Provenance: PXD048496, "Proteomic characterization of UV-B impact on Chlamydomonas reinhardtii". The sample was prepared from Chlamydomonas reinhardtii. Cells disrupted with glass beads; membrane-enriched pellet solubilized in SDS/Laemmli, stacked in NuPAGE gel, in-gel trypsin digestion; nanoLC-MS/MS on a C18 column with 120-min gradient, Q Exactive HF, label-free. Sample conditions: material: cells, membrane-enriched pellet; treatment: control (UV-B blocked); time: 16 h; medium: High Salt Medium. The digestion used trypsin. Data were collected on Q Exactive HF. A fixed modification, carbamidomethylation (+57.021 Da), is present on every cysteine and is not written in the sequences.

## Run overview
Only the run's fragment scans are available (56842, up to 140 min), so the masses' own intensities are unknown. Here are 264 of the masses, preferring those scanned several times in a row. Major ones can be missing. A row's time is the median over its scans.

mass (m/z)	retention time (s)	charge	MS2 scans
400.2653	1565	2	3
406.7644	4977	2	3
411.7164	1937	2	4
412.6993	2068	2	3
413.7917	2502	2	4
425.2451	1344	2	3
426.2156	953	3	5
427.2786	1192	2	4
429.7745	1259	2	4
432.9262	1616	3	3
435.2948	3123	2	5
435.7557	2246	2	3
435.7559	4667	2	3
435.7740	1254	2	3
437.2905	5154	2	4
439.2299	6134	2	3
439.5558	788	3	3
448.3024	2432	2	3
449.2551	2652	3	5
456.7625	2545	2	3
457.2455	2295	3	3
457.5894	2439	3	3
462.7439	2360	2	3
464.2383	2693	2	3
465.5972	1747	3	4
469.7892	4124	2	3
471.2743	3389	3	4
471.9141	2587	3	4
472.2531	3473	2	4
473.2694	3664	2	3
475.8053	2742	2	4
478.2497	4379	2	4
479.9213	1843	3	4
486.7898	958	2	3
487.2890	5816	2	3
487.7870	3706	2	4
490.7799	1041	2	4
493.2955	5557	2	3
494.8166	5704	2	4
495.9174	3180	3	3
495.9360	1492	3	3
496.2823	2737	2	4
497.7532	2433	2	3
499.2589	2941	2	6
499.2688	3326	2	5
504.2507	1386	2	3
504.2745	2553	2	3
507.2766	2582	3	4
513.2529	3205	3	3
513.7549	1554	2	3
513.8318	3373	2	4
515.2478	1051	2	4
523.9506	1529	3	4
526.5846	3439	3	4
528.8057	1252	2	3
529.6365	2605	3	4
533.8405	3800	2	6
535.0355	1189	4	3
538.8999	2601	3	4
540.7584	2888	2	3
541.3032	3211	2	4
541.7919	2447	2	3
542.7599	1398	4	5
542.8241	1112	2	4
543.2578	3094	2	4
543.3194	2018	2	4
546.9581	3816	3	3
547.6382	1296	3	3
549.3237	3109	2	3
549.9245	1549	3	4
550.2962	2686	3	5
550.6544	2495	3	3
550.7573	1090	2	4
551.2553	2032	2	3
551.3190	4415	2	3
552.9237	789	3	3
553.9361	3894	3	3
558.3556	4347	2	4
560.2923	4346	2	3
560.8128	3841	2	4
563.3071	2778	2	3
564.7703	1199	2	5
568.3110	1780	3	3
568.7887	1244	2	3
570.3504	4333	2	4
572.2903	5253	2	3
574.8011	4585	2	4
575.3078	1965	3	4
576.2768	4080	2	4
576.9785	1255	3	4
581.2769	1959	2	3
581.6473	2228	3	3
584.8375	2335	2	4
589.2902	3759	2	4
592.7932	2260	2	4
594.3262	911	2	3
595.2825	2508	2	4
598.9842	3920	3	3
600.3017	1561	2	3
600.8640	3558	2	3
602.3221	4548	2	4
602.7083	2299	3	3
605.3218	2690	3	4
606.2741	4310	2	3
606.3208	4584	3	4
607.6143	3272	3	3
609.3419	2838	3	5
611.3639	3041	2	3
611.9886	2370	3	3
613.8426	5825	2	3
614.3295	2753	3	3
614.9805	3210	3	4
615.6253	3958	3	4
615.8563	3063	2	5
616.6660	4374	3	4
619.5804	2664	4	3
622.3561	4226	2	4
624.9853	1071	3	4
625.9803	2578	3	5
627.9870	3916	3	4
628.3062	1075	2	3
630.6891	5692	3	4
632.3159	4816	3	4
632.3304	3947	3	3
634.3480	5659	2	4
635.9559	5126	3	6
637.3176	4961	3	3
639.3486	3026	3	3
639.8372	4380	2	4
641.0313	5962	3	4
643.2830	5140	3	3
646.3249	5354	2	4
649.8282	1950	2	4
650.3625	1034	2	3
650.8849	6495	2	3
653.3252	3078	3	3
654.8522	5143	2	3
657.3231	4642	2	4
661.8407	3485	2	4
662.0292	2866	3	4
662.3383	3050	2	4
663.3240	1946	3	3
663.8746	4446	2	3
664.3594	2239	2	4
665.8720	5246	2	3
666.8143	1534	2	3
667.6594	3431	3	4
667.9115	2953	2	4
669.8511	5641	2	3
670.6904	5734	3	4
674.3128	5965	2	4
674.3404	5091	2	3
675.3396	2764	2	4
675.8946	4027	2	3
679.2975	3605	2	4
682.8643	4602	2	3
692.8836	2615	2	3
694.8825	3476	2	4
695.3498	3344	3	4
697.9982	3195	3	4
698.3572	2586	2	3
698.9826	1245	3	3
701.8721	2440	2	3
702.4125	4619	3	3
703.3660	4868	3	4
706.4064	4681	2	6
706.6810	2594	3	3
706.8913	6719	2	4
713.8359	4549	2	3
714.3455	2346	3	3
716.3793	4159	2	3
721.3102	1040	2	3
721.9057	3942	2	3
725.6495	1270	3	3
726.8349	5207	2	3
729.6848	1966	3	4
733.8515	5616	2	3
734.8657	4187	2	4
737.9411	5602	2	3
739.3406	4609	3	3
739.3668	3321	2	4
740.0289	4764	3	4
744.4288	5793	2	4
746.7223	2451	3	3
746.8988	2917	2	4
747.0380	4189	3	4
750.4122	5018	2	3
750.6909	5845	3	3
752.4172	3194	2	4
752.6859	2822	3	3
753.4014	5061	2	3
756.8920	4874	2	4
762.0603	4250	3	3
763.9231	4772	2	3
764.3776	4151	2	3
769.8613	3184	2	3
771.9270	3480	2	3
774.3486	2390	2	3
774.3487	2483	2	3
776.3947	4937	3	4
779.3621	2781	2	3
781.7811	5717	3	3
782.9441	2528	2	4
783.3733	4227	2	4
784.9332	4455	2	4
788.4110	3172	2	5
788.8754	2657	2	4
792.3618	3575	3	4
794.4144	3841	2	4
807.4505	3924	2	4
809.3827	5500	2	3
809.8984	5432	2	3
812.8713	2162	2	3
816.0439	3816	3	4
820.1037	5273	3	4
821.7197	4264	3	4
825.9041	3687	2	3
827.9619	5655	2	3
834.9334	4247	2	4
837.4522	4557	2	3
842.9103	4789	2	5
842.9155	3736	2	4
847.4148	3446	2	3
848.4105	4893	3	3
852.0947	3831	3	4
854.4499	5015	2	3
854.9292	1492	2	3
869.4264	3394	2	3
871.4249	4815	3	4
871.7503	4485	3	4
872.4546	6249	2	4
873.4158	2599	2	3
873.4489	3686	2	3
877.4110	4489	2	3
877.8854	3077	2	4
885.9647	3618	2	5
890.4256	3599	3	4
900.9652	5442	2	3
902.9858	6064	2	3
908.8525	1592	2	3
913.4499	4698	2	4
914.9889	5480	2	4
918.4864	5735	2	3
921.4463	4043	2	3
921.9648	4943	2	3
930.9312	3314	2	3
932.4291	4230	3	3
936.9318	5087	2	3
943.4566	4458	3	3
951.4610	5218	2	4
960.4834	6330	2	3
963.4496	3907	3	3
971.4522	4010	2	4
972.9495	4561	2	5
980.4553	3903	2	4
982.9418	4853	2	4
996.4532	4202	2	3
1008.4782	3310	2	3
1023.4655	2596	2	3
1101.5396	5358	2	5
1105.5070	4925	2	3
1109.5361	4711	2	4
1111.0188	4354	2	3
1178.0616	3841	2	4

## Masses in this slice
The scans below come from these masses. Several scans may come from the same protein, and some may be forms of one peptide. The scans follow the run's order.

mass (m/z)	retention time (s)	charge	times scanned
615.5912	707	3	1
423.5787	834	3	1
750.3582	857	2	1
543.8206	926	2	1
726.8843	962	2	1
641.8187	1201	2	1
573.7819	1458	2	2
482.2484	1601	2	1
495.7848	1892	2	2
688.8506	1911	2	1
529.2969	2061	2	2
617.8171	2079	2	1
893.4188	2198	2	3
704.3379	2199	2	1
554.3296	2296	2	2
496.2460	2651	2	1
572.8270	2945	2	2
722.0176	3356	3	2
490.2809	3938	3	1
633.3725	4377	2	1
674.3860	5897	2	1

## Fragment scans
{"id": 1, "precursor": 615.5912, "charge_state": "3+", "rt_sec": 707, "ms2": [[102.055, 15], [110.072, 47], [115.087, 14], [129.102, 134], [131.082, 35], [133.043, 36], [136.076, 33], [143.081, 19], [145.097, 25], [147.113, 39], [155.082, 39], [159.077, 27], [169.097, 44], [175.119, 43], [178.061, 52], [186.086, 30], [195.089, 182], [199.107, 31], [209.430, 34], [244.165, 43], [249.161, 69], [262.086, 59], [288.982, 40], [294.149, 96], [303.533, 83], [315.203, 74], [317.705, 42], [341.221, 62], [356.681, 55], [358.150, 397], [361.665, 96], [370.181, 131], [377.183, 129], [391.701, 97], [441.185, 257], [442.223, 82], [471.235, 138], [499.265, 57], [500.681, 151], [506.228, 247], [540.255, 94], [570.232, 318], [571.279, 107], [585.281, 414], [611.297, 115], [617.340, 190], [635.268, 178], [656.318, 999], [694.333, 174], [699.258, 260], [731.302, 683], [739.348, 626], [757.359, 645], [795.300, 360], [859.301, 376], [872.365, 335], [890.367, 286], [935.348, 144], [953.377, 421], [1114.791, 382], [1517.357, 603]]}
Matched peaks:
147.113 → y1
294.149 → y2
441.185 → y3
570.232 → y4
699.258 → y5
859.301 → y6
195.089 → b2
358.150 → b3
471.235 → b4
585.281 → b5
656.318 → b6
757.359 → b7
129.102 → y1-18
377.183 → y3-64
506.228 → y4-64
635.268 → y5-64
795.300 → y6-64
953.377 → y8-64
500.681 → y8-17^2
739.348 → b7-18
370.181 → b7-18^2
131.082 → internal-GT-28
159.077 → internal-GT
186.086 → internal-NA
262.086 → internal-TC
102.055 → E immonium
110.072 → H immonium
133.043 → C(cam) immonium
136.076 → Y immonium
Top hit: GHYLNATAGTCEEM[+15.9949]M[+15.9949]K, high, 99%
Source protein: Ribulose bisphosphate carboxylase large chain (rbcL, P00877)

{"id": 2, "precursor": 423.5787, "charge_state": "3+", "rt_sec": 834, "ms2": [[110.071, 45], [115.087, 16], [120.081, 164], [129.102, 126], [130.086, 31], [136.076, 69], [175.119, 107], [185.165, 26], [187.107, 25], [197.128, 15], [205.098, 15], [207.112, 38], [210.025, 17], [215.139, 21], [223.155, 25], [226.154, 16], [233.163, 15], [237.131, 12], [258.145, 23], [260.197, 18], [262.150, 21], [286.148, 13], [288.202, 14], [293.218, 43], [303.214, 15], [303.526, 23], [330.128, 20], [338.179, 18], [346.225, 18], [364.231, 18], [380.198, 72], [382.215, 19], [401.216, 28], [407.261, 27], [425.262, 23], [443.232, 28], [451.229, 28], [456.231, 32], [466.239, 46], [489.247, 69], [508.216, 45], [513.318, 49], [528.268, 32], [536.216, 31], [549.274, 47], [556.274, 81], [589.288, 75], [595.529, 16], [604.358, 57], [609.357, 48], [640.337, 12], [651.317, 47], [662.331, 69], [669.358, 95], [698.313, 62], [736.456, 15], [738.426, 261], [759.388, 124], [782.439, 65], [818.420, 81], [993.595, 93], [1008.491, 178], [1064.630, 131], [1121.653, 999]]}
Matched peaks:
175.119 → y1
513.318 → y4
738.426 → y6
993.595 → y8
1064.630 → y9
1121.653 → y10
205.098 → b2
286.148 → y2-17
120.081 → F immonium
Top hit: FGAVRPQPLQR, fairly high, 95%
Source protein: Elongator complex protein 1 (CHLRE_08g372500v5, A0A2K3DHB5)

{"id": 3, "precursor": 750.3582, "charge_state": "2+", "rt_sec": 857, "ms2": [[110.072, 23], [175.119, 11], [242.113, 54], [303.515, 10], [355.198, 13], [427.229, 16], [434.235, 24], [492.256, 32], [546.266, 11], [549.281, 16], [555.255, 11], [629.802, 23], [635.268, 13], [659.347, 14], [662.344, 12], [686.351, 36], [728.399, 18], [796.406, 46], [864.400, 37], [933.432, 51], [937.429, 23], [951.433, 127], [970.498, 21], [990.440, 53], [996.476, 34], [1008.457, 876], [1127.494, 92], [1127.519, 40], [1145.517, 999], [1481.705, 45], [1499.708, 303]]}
Matched peaks:
175.119 → y1
434.235 → y4
662.344 → y6
864.400 → y8
951.433 → y9
1008.457 → y10
1145.517 → y11
629.802 → y12^2
242.113 → b2
355.198 → b3
492.256 → b4
549.281 → b5
937.429 → b9
933.432 → y9-18
990.440 → y10-18
1499.708 → prec
110.072 → H immonium
Top hit: [+27.9949]-NVIHGSDSVESATR, fairly high, 85% / something else, very low, 15%
Source protein: a variant or close relative of Nucleoside diphosphate kinase (CHLRE_07g325734v5, A0A2K3DJF1)

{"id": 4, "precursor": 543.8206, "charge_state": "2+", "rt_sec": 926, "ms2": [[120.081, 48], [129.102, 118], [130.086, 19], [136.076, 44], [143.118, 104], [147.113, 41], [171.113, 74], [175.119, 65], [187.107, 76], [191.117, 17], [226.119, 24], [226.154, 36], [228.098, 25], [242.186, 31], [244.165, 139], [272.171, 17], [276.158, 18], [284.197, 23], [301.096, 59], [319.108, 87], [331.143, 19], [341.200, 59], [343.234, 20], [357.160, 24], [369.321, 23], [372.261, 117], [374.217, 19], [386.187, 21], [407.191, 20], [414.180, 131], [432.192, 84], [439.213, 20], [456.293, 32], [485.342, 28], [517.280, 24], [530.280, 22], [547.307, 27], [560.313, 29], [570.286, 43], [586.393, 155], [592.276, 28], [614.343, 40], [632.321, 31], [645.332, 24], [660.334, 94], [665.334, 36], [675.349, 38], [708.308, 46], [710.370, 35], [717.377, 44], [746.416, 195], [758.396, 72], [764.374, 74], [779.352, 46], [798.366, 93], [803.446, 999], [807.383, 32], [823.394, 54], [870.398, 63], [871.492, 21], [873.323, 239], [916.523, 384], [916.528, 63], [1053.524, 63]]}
Matched peaks:
147.113 → y1
244.165 → y2
372.261 → y3
485.342 → y4
586.393 → y5
746.416 → y6
803.446 → y7
916.528 → y8
171.113 → b2
284.197 → b3
129.102 → y1-18
130.086 → y1-17
226.154 → y2-18
143.118 → a2
242.186 → internal-IK
301.096 → internal-GCT-18
319.108 → internal-GCT
331.143 → internal-LGC
343.234 → internal-TIK
432.192 → internal-LGCT
Top hit: GLLGCTIKPK, high, 99%
Source protein: Ribulose bisphosphate carboxylase large chain (rbcL, P00877)

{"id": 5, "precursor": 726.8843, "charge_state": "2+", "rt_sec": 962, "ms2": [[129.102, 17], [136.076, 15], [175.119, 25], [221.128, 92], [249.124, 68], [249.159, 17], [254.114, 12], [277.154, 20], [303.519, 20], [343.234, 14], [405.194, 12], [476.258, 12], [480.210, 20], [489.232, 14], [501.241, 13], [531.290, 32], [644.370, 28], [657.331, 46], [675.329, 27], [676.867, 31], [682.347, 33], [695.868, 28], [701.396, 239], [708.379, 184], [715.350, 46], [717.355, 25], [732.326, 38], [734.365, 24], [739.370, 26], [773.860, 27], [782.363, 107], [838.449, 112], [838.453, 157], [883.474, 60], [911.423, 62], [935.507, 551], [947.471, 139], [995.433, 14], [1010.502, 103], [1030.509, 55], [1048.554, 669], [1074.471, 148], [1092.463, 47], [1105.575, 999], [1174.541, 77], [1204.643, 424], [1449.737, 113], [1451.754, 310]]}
Matched peaks:
175.119 → y1
531.290 → y4
644.370 → y5
701.396 → y6
838.453 → y7
935.507 → y8
1048.554 → y9
1105.575 → y10
1204.643 → y11
249.124 → b2
734.365 → b7-18
221.128 → a2
Top hit: TFVGP[+15.9949]PHGIQVER, medium, 70% / something else, very low, 30%
Source protein: Ribulose bisphosphate carboxylase large chain (rbcL, P00877), if the peptide is right

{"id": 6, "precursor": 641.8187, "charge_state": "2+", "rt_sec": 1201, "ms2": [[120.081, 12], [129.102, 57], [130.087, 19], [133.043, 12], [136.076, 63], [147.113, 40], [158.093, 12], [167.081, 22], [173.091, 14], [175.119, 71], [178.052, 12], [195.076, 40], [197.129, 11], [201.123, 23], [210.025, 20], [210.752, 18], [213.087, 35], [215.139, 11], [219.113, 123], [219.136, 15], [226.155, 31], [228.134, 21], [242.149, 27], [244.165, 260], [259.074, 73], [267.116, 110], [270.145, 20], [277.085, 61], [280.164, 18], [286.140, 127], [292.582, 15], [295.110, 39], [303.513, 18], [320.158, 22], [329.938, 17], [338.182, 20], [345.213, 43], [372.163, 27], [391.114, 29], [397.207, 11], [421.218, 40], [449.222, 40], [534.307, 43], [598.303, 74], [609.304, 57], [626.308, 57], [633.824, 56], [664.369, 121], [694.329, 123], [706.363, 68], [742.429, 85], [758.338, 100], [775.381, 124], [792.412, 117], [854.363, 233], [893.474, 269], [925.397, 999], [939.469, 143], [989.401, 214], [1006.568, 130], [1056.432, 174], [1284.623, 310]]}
Matched peaks:
147.113 → y1
244.165 → y2
345.213 → y3
664.369 → y6
893.474 → y8
1006.568 → y9
277.085 → b2
129.102 → y1-18
130.087 → y1-17
226.155 → y2-18
213.087 → b2-64
259.074 → b2-18
372.163 → b3-18
270.145 → internal-ATP
320.158 → internal-TFA
120.081 → F immonium
Top hit: EM[+15.9949]LTQTFATPK, high, 99%
Source protein: Brix domain-containing protein (CHLRE_02g095400v5, A0A2K3E1Y3)

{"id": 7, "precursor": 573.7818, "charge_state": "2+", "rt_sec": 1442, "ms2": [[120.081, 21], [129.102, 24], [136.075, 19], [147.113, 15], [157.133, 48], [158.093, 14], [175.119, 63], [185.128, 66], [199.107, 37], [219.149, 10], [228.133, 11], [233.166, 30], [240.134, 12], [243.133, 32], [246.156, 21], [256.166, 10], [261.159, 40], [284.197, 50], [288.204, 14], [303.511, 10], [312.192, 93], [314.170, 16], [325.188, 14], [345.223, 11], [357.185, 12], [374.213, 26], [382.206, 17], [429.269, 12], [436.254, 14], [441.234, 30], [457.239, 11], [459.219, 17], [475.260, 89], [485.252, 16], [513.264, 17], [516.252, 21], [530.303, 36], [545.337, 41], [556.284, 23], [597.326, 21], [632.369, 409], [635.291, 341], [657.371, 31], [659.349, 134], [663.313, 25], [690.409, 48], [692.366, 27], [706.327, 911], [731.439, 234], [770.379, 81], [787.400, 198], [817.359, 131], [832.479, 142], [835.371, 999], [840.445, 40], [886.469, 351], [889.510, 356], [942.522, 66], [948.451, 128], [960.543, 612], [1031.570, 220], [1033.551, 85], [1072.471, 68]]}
Matched peaks:
175.119 → y1
246.156 → y2
374.213 → y3
475.260 → y4
635.291 → y5
706.327 → y6
835.371 → y7
948.451 → y8
199.107 → b2
312.192 → b3
441.234 → b4
158.093 → y1-17
357.185 → y3-17
817.359 → y7-18
284.197 → a3
157.133 → internal-AL-28
185.128 → internal-AL
243.133 → internal-LE
314.170 → internal-ALE
Top hit: [+27.9949]-VALEACTQAR, fairly high, 90%
Source protein: Ribulose bisphosphate carboxylase large chain (rbcL, P00877)

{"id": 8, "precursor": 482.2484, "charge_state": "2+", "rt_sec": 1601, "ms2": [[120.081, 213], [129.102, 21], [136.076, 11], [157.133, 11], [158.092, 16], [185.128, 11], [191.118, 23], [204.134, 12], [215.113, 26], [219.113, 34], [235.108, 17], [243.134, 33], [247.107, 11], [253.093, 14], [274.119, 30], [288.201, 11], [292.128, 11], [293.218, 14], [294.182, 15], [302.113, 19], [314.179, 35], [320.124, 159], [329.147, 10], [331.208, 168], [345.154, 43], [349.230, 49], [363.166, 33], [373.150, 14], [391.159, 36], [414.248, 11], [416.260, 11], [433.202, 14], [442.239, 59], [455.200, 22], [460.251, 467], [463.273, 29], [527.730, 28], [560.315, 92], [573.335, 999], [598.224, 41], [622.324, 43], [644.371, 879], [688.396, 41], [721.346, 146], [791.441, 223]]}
Matched peaks:
331.208 → y3
460.251 → y4
573.335 → y5
644.371 → y6
791.441 → y7
320.124 → b3
391.159 → b4
158.092 → y1-17
215.113 → y2-17
314.179 → y3-17
442.239 → y4-18
302.113 → b3-18
373.150 → b4-18
292.128 → a3
363.166 → a4
157.133 → internal-AI-28
185.128 → internal-AI
191.118 → internal-FA-28
219.113 → internal-FA
243.134 → internal-IE
120.081 → F immonium
Top hit: GDFAIEVGR, high, 99%
Source protein: Nucleoside diphosphate kinase (CHLRE_07g325734v5, A0A2K3DJF1)

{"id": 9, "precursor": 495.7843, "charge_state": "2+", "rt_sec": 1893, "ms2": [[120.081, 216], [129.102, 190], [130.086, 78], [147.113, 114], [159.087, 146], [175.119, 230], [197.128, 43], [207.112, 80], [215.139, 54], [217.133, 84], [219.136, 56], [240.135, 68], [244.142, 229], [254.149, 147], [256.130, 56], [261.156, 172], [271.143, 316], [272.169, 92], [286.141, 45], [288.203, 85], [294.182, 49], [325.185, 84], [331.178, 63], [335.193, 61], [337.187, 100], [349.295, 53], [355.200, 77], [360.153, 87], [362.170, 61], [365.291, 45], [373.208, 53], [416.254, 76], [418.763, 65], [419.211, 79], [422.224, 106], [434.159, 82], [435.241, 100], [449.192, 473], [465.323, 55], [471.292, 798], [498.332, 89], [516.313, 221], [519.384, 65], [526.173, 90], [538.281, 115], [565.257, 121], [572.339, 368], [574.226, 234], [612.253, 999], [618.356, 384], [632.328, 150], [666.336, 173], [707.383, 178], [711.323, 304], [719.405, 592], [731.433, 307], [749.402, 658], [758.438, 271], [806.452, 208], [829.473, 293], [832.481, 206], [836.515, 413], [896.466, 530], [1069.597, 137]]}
Matched peaks:
147.113 → y1
261.156 → y2
471.292 → y4
572.339 → y5
719.405 → y6
832.481 → y7
129.102 → y1-18
130.086 → y1-17
254.149 → b3-18
325.185 → internal-PLN
120.081 → F immonium
Top hit: GTLFTPLNK, fairly high, 95%
Source protein: Isopropylmalate dehydrogenase-like domain-containing protein (CHLRE_17g728800v5, A8J6V1)

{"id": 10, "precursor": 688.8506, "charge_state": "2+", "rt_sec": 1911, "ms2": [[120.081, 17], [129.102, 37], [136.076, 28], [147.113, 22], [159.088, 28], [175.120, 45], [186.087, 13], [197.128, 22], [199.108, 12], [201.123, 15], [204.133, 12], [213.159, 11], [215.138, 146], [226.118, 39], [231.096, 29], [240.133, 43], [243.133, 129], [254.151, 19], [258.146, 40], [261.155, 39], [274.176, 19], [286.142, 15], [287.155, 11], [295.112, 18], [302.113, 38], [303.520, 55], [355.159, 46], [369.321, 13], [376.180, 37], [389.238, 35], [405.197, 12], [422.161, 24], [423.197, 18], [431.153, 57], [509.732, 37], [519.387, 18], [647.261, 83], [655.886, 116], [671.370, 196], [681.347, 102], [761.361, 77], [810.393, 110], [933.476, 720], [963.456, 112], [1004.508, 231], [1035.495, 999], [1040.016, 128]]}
Matched peaks:
147.113 → y1
389.238 → y3
681.347 → y5
810.393 → y6
1035.495 → y8
243.133 → b2
129.102 → y1-18
258.146 → y2-18
509.732 → y8-17^2
215.138 → a2
197.128 → internal-VP
213.159 → internal-LV
226.118 → internal-PQ
355.159 → internal-PQE
136.076 → Y immonium
Top hit: ELVPQEYELEK, high, 99%
Source protein: Cytochrome c synthesis 5 protein (CCS5, D3K371)

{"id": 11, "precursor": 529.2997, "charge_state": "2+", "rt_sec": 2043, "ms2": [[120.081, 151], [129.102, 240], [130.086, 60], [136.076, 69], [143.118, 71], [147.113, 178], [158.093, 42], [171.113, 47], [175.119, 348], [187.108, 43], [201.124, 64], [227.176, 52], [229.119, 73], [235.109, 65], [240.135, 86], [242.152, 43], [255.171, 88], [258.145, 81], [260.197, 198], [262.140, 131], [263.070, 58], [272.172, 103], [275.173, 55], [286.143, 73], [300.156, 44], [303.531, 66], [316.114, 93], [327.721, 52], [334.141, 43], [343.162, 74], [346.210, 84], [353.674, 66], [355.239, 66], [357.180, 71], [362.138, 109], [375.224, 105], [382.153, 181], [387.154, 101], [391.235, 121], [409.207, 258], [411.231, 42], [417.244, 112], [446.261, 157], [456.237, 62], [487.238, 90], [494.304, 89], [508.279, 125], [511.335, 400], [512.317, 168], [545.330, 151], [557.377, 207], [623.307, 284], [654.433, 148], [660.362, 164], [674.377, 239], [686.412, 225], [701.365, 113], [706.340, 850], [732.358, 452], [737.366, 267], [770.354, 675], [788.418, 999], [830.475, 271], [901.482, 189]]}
Matched peaks:
147.113 → y1
260.197 → y2
375.224 → y3
446.261 → y4
545.330 → y5
674.377 → y6
788.418 → y7
130.086 → y1-17
129.102 → a2
300.156 → internal-EVA
343.162 → internal-NEV
357.180 → internal-INE
Top hit: GVINEVADLK, high, 99%
Source protein: Brix domain-containing protein (CHLRE_02g095400v5, A0A2K3E1Y3)

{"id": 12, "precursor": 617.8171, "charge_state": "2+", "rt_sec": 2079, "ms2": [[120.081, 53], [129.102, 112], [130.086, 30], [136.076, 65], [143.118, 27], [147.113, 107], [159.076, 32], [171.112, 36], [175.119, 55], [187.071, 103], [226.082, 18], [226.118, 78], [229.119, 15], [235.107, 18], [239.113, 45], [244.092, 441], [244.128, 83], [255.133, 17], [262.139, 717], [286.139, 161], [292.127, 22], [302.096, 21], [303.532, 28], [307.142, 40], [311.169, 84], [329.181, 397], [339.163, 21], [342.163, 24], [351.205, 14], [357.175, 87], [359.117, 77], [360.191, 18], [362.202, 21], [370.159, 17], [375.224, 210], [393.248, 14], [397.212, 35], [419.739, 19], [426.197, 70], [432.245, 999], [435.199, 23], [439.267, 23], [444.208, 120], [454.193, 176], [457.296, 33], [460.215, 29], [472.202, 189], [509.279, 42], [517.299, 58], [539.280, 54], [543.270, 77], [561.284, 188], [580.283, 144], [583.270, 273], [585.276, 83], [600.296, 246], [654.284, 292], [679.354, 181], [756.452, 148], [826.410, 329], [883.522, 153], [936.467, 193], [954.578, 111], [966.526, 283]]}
Matched peaks:
147.113 → y1
262.139 → y2
580.283 → b5
679.354 → b6
129.102 → y1-18
130.086 → y1-17
244.128 → y2-18
171.112 → a2
120.081 → F immonium
Top hit: [+27.9949]-GIPHFVFFDK, low, 40% / something else, low, 60%
Source protein: Cytochrome c synthesis 5 protein (CCS5, D3K371), if the peptide is right

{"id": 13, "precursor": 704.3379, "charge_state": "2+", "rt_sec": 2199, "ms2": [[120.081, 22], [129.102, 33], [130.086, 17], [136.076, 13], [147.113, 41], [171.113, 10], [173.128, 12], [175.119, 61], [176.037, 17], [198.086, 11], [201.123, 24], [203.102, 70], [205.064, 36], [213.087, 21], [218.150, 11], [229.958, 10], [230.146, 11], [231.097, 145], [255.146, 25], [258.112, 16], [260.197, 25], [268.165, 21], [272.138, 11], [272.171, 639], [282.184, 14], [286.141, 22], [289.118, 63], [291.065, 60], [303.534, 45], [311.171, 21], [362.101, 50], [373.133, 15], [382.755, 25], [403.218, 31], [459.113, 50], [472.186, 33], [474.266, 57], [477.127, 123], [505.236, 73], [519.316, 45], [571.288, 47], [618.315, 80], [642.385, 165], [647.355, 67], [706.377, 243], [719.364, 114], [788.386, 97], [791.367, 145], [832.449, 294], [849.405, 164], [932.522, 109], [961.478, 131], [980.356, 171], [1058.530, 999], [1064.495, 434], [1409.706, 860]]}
Matched peaks:
175.119 → y1
272.171 → y2
647.355 → y5
849.405 → y7
1064.495 → y9
231.097 → b2
255.146 → y2-17
213.087 → b2-18
203.102 → a2
120.081 → F immonium
Top hit: TELSQSDIFDPR, high, 99%
Source protein: Eukaryotic release factor 1 (CHLRE_13g587050v5, Q8VZZ5)

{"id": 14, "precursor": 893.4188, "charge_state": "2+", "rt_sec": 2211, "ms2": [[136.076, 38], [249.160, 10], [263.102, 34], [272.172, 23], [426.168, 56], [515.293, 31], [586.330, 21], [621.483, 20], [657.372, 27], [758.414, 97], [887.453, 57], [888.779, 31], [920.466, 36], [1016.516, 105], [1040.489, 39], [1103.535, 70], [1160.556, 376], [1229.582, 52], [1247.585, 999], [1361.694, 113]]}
Matched peaks:
272.172 → y2
515.293 → y5
586.330 → y6
657.372 → y7
758.414 → y8
887.453 → y9
1103.535 → y11
1160.556 → y12
1247.585 → y13
263.102 → b2
426.168 → b3
1229.582 → y13-18
136.076 → Y immonium
Top hit: FDYLSGSEETAAGSVPR, high, 99%
Source protein: Isopropylmalate dehydrogenase-like domain-containing protein (CHLRE_17g728800v5, A8J6V1)

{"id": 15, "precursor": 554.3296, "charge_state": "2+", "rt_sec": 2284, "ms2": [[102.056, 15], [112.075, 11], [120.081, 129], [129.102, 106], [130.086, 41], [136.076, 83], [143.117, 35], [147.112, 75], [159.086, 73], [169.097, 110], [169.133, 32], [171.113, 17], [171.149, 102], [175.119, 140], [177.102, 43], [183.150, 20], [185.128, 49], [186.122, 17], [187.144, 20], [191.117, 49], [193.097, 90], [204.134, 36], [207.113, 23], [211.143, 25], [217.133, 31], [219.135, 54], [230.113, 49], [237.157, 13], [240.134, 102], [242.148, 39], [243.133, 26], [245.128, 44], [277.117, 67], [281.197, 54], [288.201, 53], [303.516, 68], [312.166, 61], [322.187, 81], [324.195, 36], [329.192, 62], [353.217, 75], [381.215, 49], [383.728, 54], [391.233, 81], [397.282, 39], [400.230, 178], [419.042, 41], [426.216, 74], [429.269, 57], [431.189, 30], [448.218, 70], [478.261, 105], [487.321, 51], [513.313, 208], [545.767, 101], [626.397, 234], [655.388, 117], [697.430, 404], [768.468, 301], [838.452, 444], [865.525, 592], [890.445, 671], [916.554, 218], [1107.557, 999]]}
Matched peaks:
175.119 → y1
329.192 → y3
400.230 → y4
513.313 → y5
626.397 → y6
697.430 → y7
768.468 → y8
865.525 → y9
243.133 → b2
312.166 → y3-17
240.134 → internal-PAA
353.217 → internal-PAAL
102.056 → E immonium
Top hit: LEPAALLAPGR, high, 99%
Source protein: Uncharacterized protein (CHLRE_01g057061v5, A0A2K3E8F3)

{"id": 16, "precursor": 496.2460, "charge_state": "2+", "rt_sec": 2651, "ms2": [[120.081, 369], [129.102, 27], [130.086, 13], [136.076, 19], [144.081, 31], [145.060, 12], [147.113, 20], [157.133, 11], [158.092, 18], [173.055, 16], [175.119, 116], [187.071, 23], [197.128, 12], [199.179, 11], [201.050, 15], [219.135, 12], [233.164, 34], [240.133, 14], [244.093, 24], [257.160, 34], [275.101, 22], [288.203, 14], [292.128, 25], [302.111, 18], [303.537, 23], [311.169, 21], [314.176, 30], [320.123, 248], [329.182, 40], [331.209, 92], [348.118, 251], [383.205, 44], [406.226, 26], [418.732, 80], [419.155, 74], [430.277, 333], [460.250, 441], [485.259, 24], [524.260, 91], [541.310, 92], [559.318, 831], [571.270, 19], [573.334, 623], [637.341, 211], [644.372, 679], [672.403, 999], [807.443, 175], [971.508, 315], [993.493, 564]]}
Relative to scan 8, the neutral mass is about 28.00 Da heavier. Recurring here: scan 8's y3, y4, y5 and y6. Moved by the same mass: that scan's b3 to 348.118, b4 to 419.155.
Matched peaks:
175.119 → y1
331.209 → y3
460.250 → y4
573.334 → y5
644.372 → y6
201.050 → b2
348.118 → b3
419.155 → b4
158.092 → y1-17
173.055 → a2
320.123 → a3
120.081 → F immonium
Top hit: [+27.9949]-GDFAIEVGR, medium, 80% / something else, very low, 20%
Source protein: Nucleoside diphosphate kinase (CHLRE_07g325734v5, A0A2K3DJF1), if the peptide is right

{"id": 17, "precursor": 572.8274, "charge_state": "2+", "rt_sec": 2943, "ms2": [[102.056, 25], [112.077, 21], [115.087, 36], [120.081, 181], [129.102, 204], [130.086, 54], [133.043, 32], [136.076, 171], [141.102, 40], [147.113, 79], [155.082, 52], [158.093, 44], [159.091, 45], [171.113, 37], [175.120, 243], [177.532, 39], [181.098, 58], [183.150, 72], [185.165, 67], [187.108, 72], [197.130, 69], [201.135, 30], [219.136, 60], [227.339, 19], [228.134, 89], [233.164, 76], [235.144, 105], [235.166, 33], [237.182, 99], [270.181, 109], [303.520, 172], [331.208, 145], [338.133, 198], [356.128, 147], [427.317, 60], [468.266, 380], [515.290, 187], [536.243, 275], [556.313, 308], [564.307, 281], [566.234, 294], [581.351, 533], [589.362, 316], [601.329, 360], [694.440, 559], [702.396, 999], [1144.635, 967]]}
Matched peaks:
175.120 → y1
331.208 → y3
468.266 → y4
581.351 → y5
694.440 → y6
338.133 → b3
564.307 → b5
158.093 → y1-17
181.098 → a2
102.056 → E immonium
Top hit: [-17.0265]-QPELLLHGVR, high, 99%
Source protein: Uncharacterized protein (CHLRE_01g024950v5, A0A2K3E6D4)

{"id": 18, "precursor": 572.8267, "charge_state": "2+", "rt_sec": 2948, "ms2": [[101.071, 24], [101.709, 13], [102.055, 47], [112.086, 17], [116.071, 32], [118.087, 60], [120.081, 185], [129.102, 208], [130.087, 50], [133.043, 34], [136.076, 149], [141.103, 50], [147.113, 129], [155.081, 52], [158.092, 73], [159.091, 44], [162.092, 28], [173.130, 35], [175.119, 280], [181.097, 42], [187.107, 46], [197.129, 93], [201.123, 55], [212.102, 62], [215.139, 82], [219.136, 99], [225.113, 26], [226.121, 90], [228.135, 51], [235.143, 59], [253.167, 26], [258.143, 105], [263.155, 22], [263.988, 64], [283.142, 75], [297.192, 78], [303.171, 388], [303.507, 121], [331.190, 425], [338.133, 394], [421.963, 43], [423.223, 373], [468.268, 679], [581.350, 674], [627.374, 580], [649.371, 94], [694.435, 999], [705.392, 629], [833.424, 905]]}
The same precursor as scan 17 and at about the same time. The peaks in common include that scan's b3, y1, y4, y5 and y6.
Matched peaks:
175.119 → y1
468.268 → y4
581.350 → y5
694.435 → y6
338.133 → b3
158.092 → y1-17
181.097 → a2
101.071 → Q immonium
102.055 → E immonium
112.086 → R-17 immonium
Top hit: [-17.0265]-QPELLLHGVR, fairly high, 95%
Source protein: Uncharacterized protein (CHLRE_01g024950v5, A0A2K3E6D4)

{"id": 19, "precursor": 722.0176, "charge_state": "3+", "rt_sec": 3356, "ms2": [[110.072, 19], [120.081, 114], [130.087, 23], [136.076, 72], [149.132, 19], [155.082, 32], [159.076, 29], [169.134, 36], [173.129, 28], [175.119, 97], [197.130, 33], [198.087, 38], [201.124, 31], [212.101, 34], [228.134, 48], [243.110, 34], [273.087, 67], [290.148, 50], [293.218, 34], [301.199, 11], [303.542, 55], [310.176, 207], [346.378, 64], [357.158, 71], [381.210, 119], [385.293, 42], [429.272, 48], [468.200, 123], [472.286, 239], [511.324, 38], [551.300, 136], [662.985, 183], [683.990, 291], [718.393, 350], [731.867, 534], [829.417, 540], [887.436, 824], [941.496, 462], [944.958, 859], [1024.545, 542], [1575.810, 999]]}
Matched peaks: nothing assigned
Top hit: no reliable match

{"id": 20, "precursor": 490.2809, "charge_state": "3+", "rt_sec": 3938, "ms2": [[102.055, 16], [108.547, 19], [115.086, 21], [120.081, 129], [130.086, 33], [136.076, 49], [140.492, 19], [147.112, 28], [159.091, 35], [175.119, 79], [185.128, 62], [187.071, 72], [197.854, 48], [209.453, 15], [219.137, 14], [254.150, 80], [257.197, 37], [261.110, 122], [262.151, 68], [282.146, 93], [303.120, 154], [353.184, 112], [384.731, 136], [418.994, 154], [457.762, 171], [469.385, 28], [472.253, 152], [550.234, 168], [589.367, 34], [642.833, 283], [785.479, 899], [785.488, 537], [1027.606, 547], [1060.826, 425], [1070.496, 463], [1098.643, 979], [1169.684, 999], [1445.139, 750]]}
Matched peaks:
175.119 → y1
785.479 → y6
457.762 → y7^2
1027.606 → y8
1098.643 → y9
1169.684 → y10
187.071 → b2
384.731 → y6-17^2
282.146 → b3-18
353.184 → b4-18
102.055 → a1
185.128 → internal-LA
120.081 → F immonium
Top hit: EGLAALEPFLRPR, high, 99%
Source protein: Uncharacterized protein (CHLRE_01g057061v5, A0A2K3E8F3)

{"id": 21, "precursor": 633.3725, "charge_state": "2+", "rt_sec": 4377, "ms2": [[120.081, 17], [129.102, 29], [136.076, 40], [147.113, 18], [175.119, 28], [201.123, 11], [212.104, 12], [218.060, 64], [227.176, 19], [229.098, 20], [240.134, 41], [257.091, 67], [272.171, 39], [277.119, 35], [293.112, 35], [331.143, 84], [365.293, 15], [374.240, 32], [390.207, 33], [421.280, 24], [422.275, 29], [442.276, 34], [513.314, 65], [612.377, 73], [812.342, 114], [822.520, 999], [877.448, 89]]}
Matched peaks:
175.119 → y1
442.276 → y4
513.314 → y5
612.377 → y6
822.520 → y8
218.060 → b2
331.143 → b3
227.176 → internal-LL
Top hit: GCLLPLVAPLGR, high, 99%
Source protein: Uncharacterized protein (CHLRE_01g057061v5, A0A2K3E8F3)

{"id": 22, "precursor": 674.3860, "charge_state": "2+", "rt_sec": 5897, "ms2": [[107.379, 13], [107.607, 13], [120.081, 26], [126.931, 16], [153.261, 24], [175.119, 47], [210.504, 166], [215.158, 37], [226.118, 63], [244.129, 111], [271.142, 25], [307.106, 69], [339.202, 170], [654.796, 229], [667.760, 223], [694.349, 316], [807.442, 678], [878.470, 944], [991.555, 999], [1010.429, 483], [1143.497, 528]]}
Matched peaks:
175.119 → y1
694.349 → y6
807.442 → y7
878.470 → y8
991.555 → y9
244.129 → b3
226.118 → b3-18
339.202 → b4-18
120.081 → F immonium
Top hit: AATLLALSDLFGR, high, 99%
Source protein: Uncharacterized protein (CHLRE_01g057061v5, A0A2K3E8F3)

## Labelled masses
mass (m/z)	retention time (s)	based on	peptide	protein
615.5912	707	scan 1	GHYLNATAGTCEEM[+15.9949]M[+15.9949]K	rbcL
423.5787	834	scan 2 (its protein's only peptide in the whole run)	FGAVRPQPLQR	Elongator complex protein 1 (A0A2K3DHB5) (rests on one peptide)
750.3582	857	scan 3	[+27.9949]-NVIHGSDSVESATR	a variant or close relative of Nucleoside diphosphate kinase (A0A2K3DJF1)
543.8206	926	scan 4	GLLGCTIKPK	rbcL
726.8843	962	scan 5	TFVGP[+15.9949]PHGIQVER (uncertain)	rbcL, if the peptide is right
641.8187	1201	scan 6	EM[+15.9949]LTQTFATPK	Brix domain-containing protein (A0A2K3E1Y3)
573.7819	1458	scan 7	[+27.9949]-VALEACTQAR	rbcL
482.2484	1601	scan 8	GDFAIEVGR	Nucleoside diphosphate kinase (A0A2K3DJF1)
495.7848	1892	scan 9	GTLFTPLNK	Isopropylmalate dehydrogenase-like domain-containing protein (A8J6V1)
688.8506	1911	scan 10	ELVPQEYELEK	CCS5
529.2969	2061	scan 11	GVINEVADLK	Brix domain-containing protein (A0A2K3E1Y3)
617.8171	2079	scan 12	[+27.9949]-GIPHFVFFDK (only a guess)	CCS5, if the peptide is right
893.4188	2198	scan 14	FDYLSGSEETAAGSVPR	Isopropylmalate dehydrogenase-like domain-containing protein (A8J6V1)
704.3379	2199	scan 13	TELSQSDIFDPR	Eukaryotic release factor 1 (Q8VZZ5)
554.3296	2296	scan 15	LEPAALLAPGR	Uncharacterized protein (A0A2K3E8F3)
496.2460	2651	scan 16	[+27.9949]-GDFAIEVGR (uncertain)	Nucleoside diphosphate kinase (A0A2K3DJF1), if the peptide is right
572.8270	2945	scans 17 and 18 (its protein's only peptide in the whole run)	[-17.0265]-QPELLLHGVR	Uncharacterized protein (A0A2K3E6D4) (rests on one peptide)
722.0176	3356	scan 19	not assigned	-
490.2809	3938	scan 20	EGLAALEPFLRPR	Uncharacterized protein (A0A2K3E8F3)
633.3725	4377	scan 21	GCLLPLVAPLGR	Uncharacterized protein (A0A2K3E8F3)
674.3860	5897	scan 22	AATLLALSDLFGR	Uncharacterized protein (A0A2K3E8F3)

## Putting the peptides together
- Scans 1, 4 and 7: 3 peptides of Ribulose bisphosphate carboxylase large chain (rbcL, P00877). These scans cover residues 168-177, 237-252 and 422-431 of its 475 residues. Scan 5 may belong here too.
- Scans 3 and 8: 2 peptides of Nucleoside diphosphate kinase (CHLRE_07g325734v5, A0A2K3DJF1) or of its close relatives. Scan 16 may belong here too.
- Scans 6 and 11: 2 peptides of Brix domain-containing protein (CHLRE_02g095400v5, A0A2K3E1Y3). These scans cover residues 128-137 and 219-229 of its 366 residues.
- Scans 9 and 14: 2 peptides of Isopropylmalate dehydrogenase-like domain-containing protein (CHLRE_17g728800v5, A8J6V1). These scans cover residues 76-92 and 112-120 of its 384 residues.
- Scans 15, 20, 21 and 22: 4 peptides of Uncharacterized protein (CHLRE_01g057061v5, A0A2K3E8F3). These scans cover residues 136-148, 405-415, 450-461 and 713-725 of its 999 residues.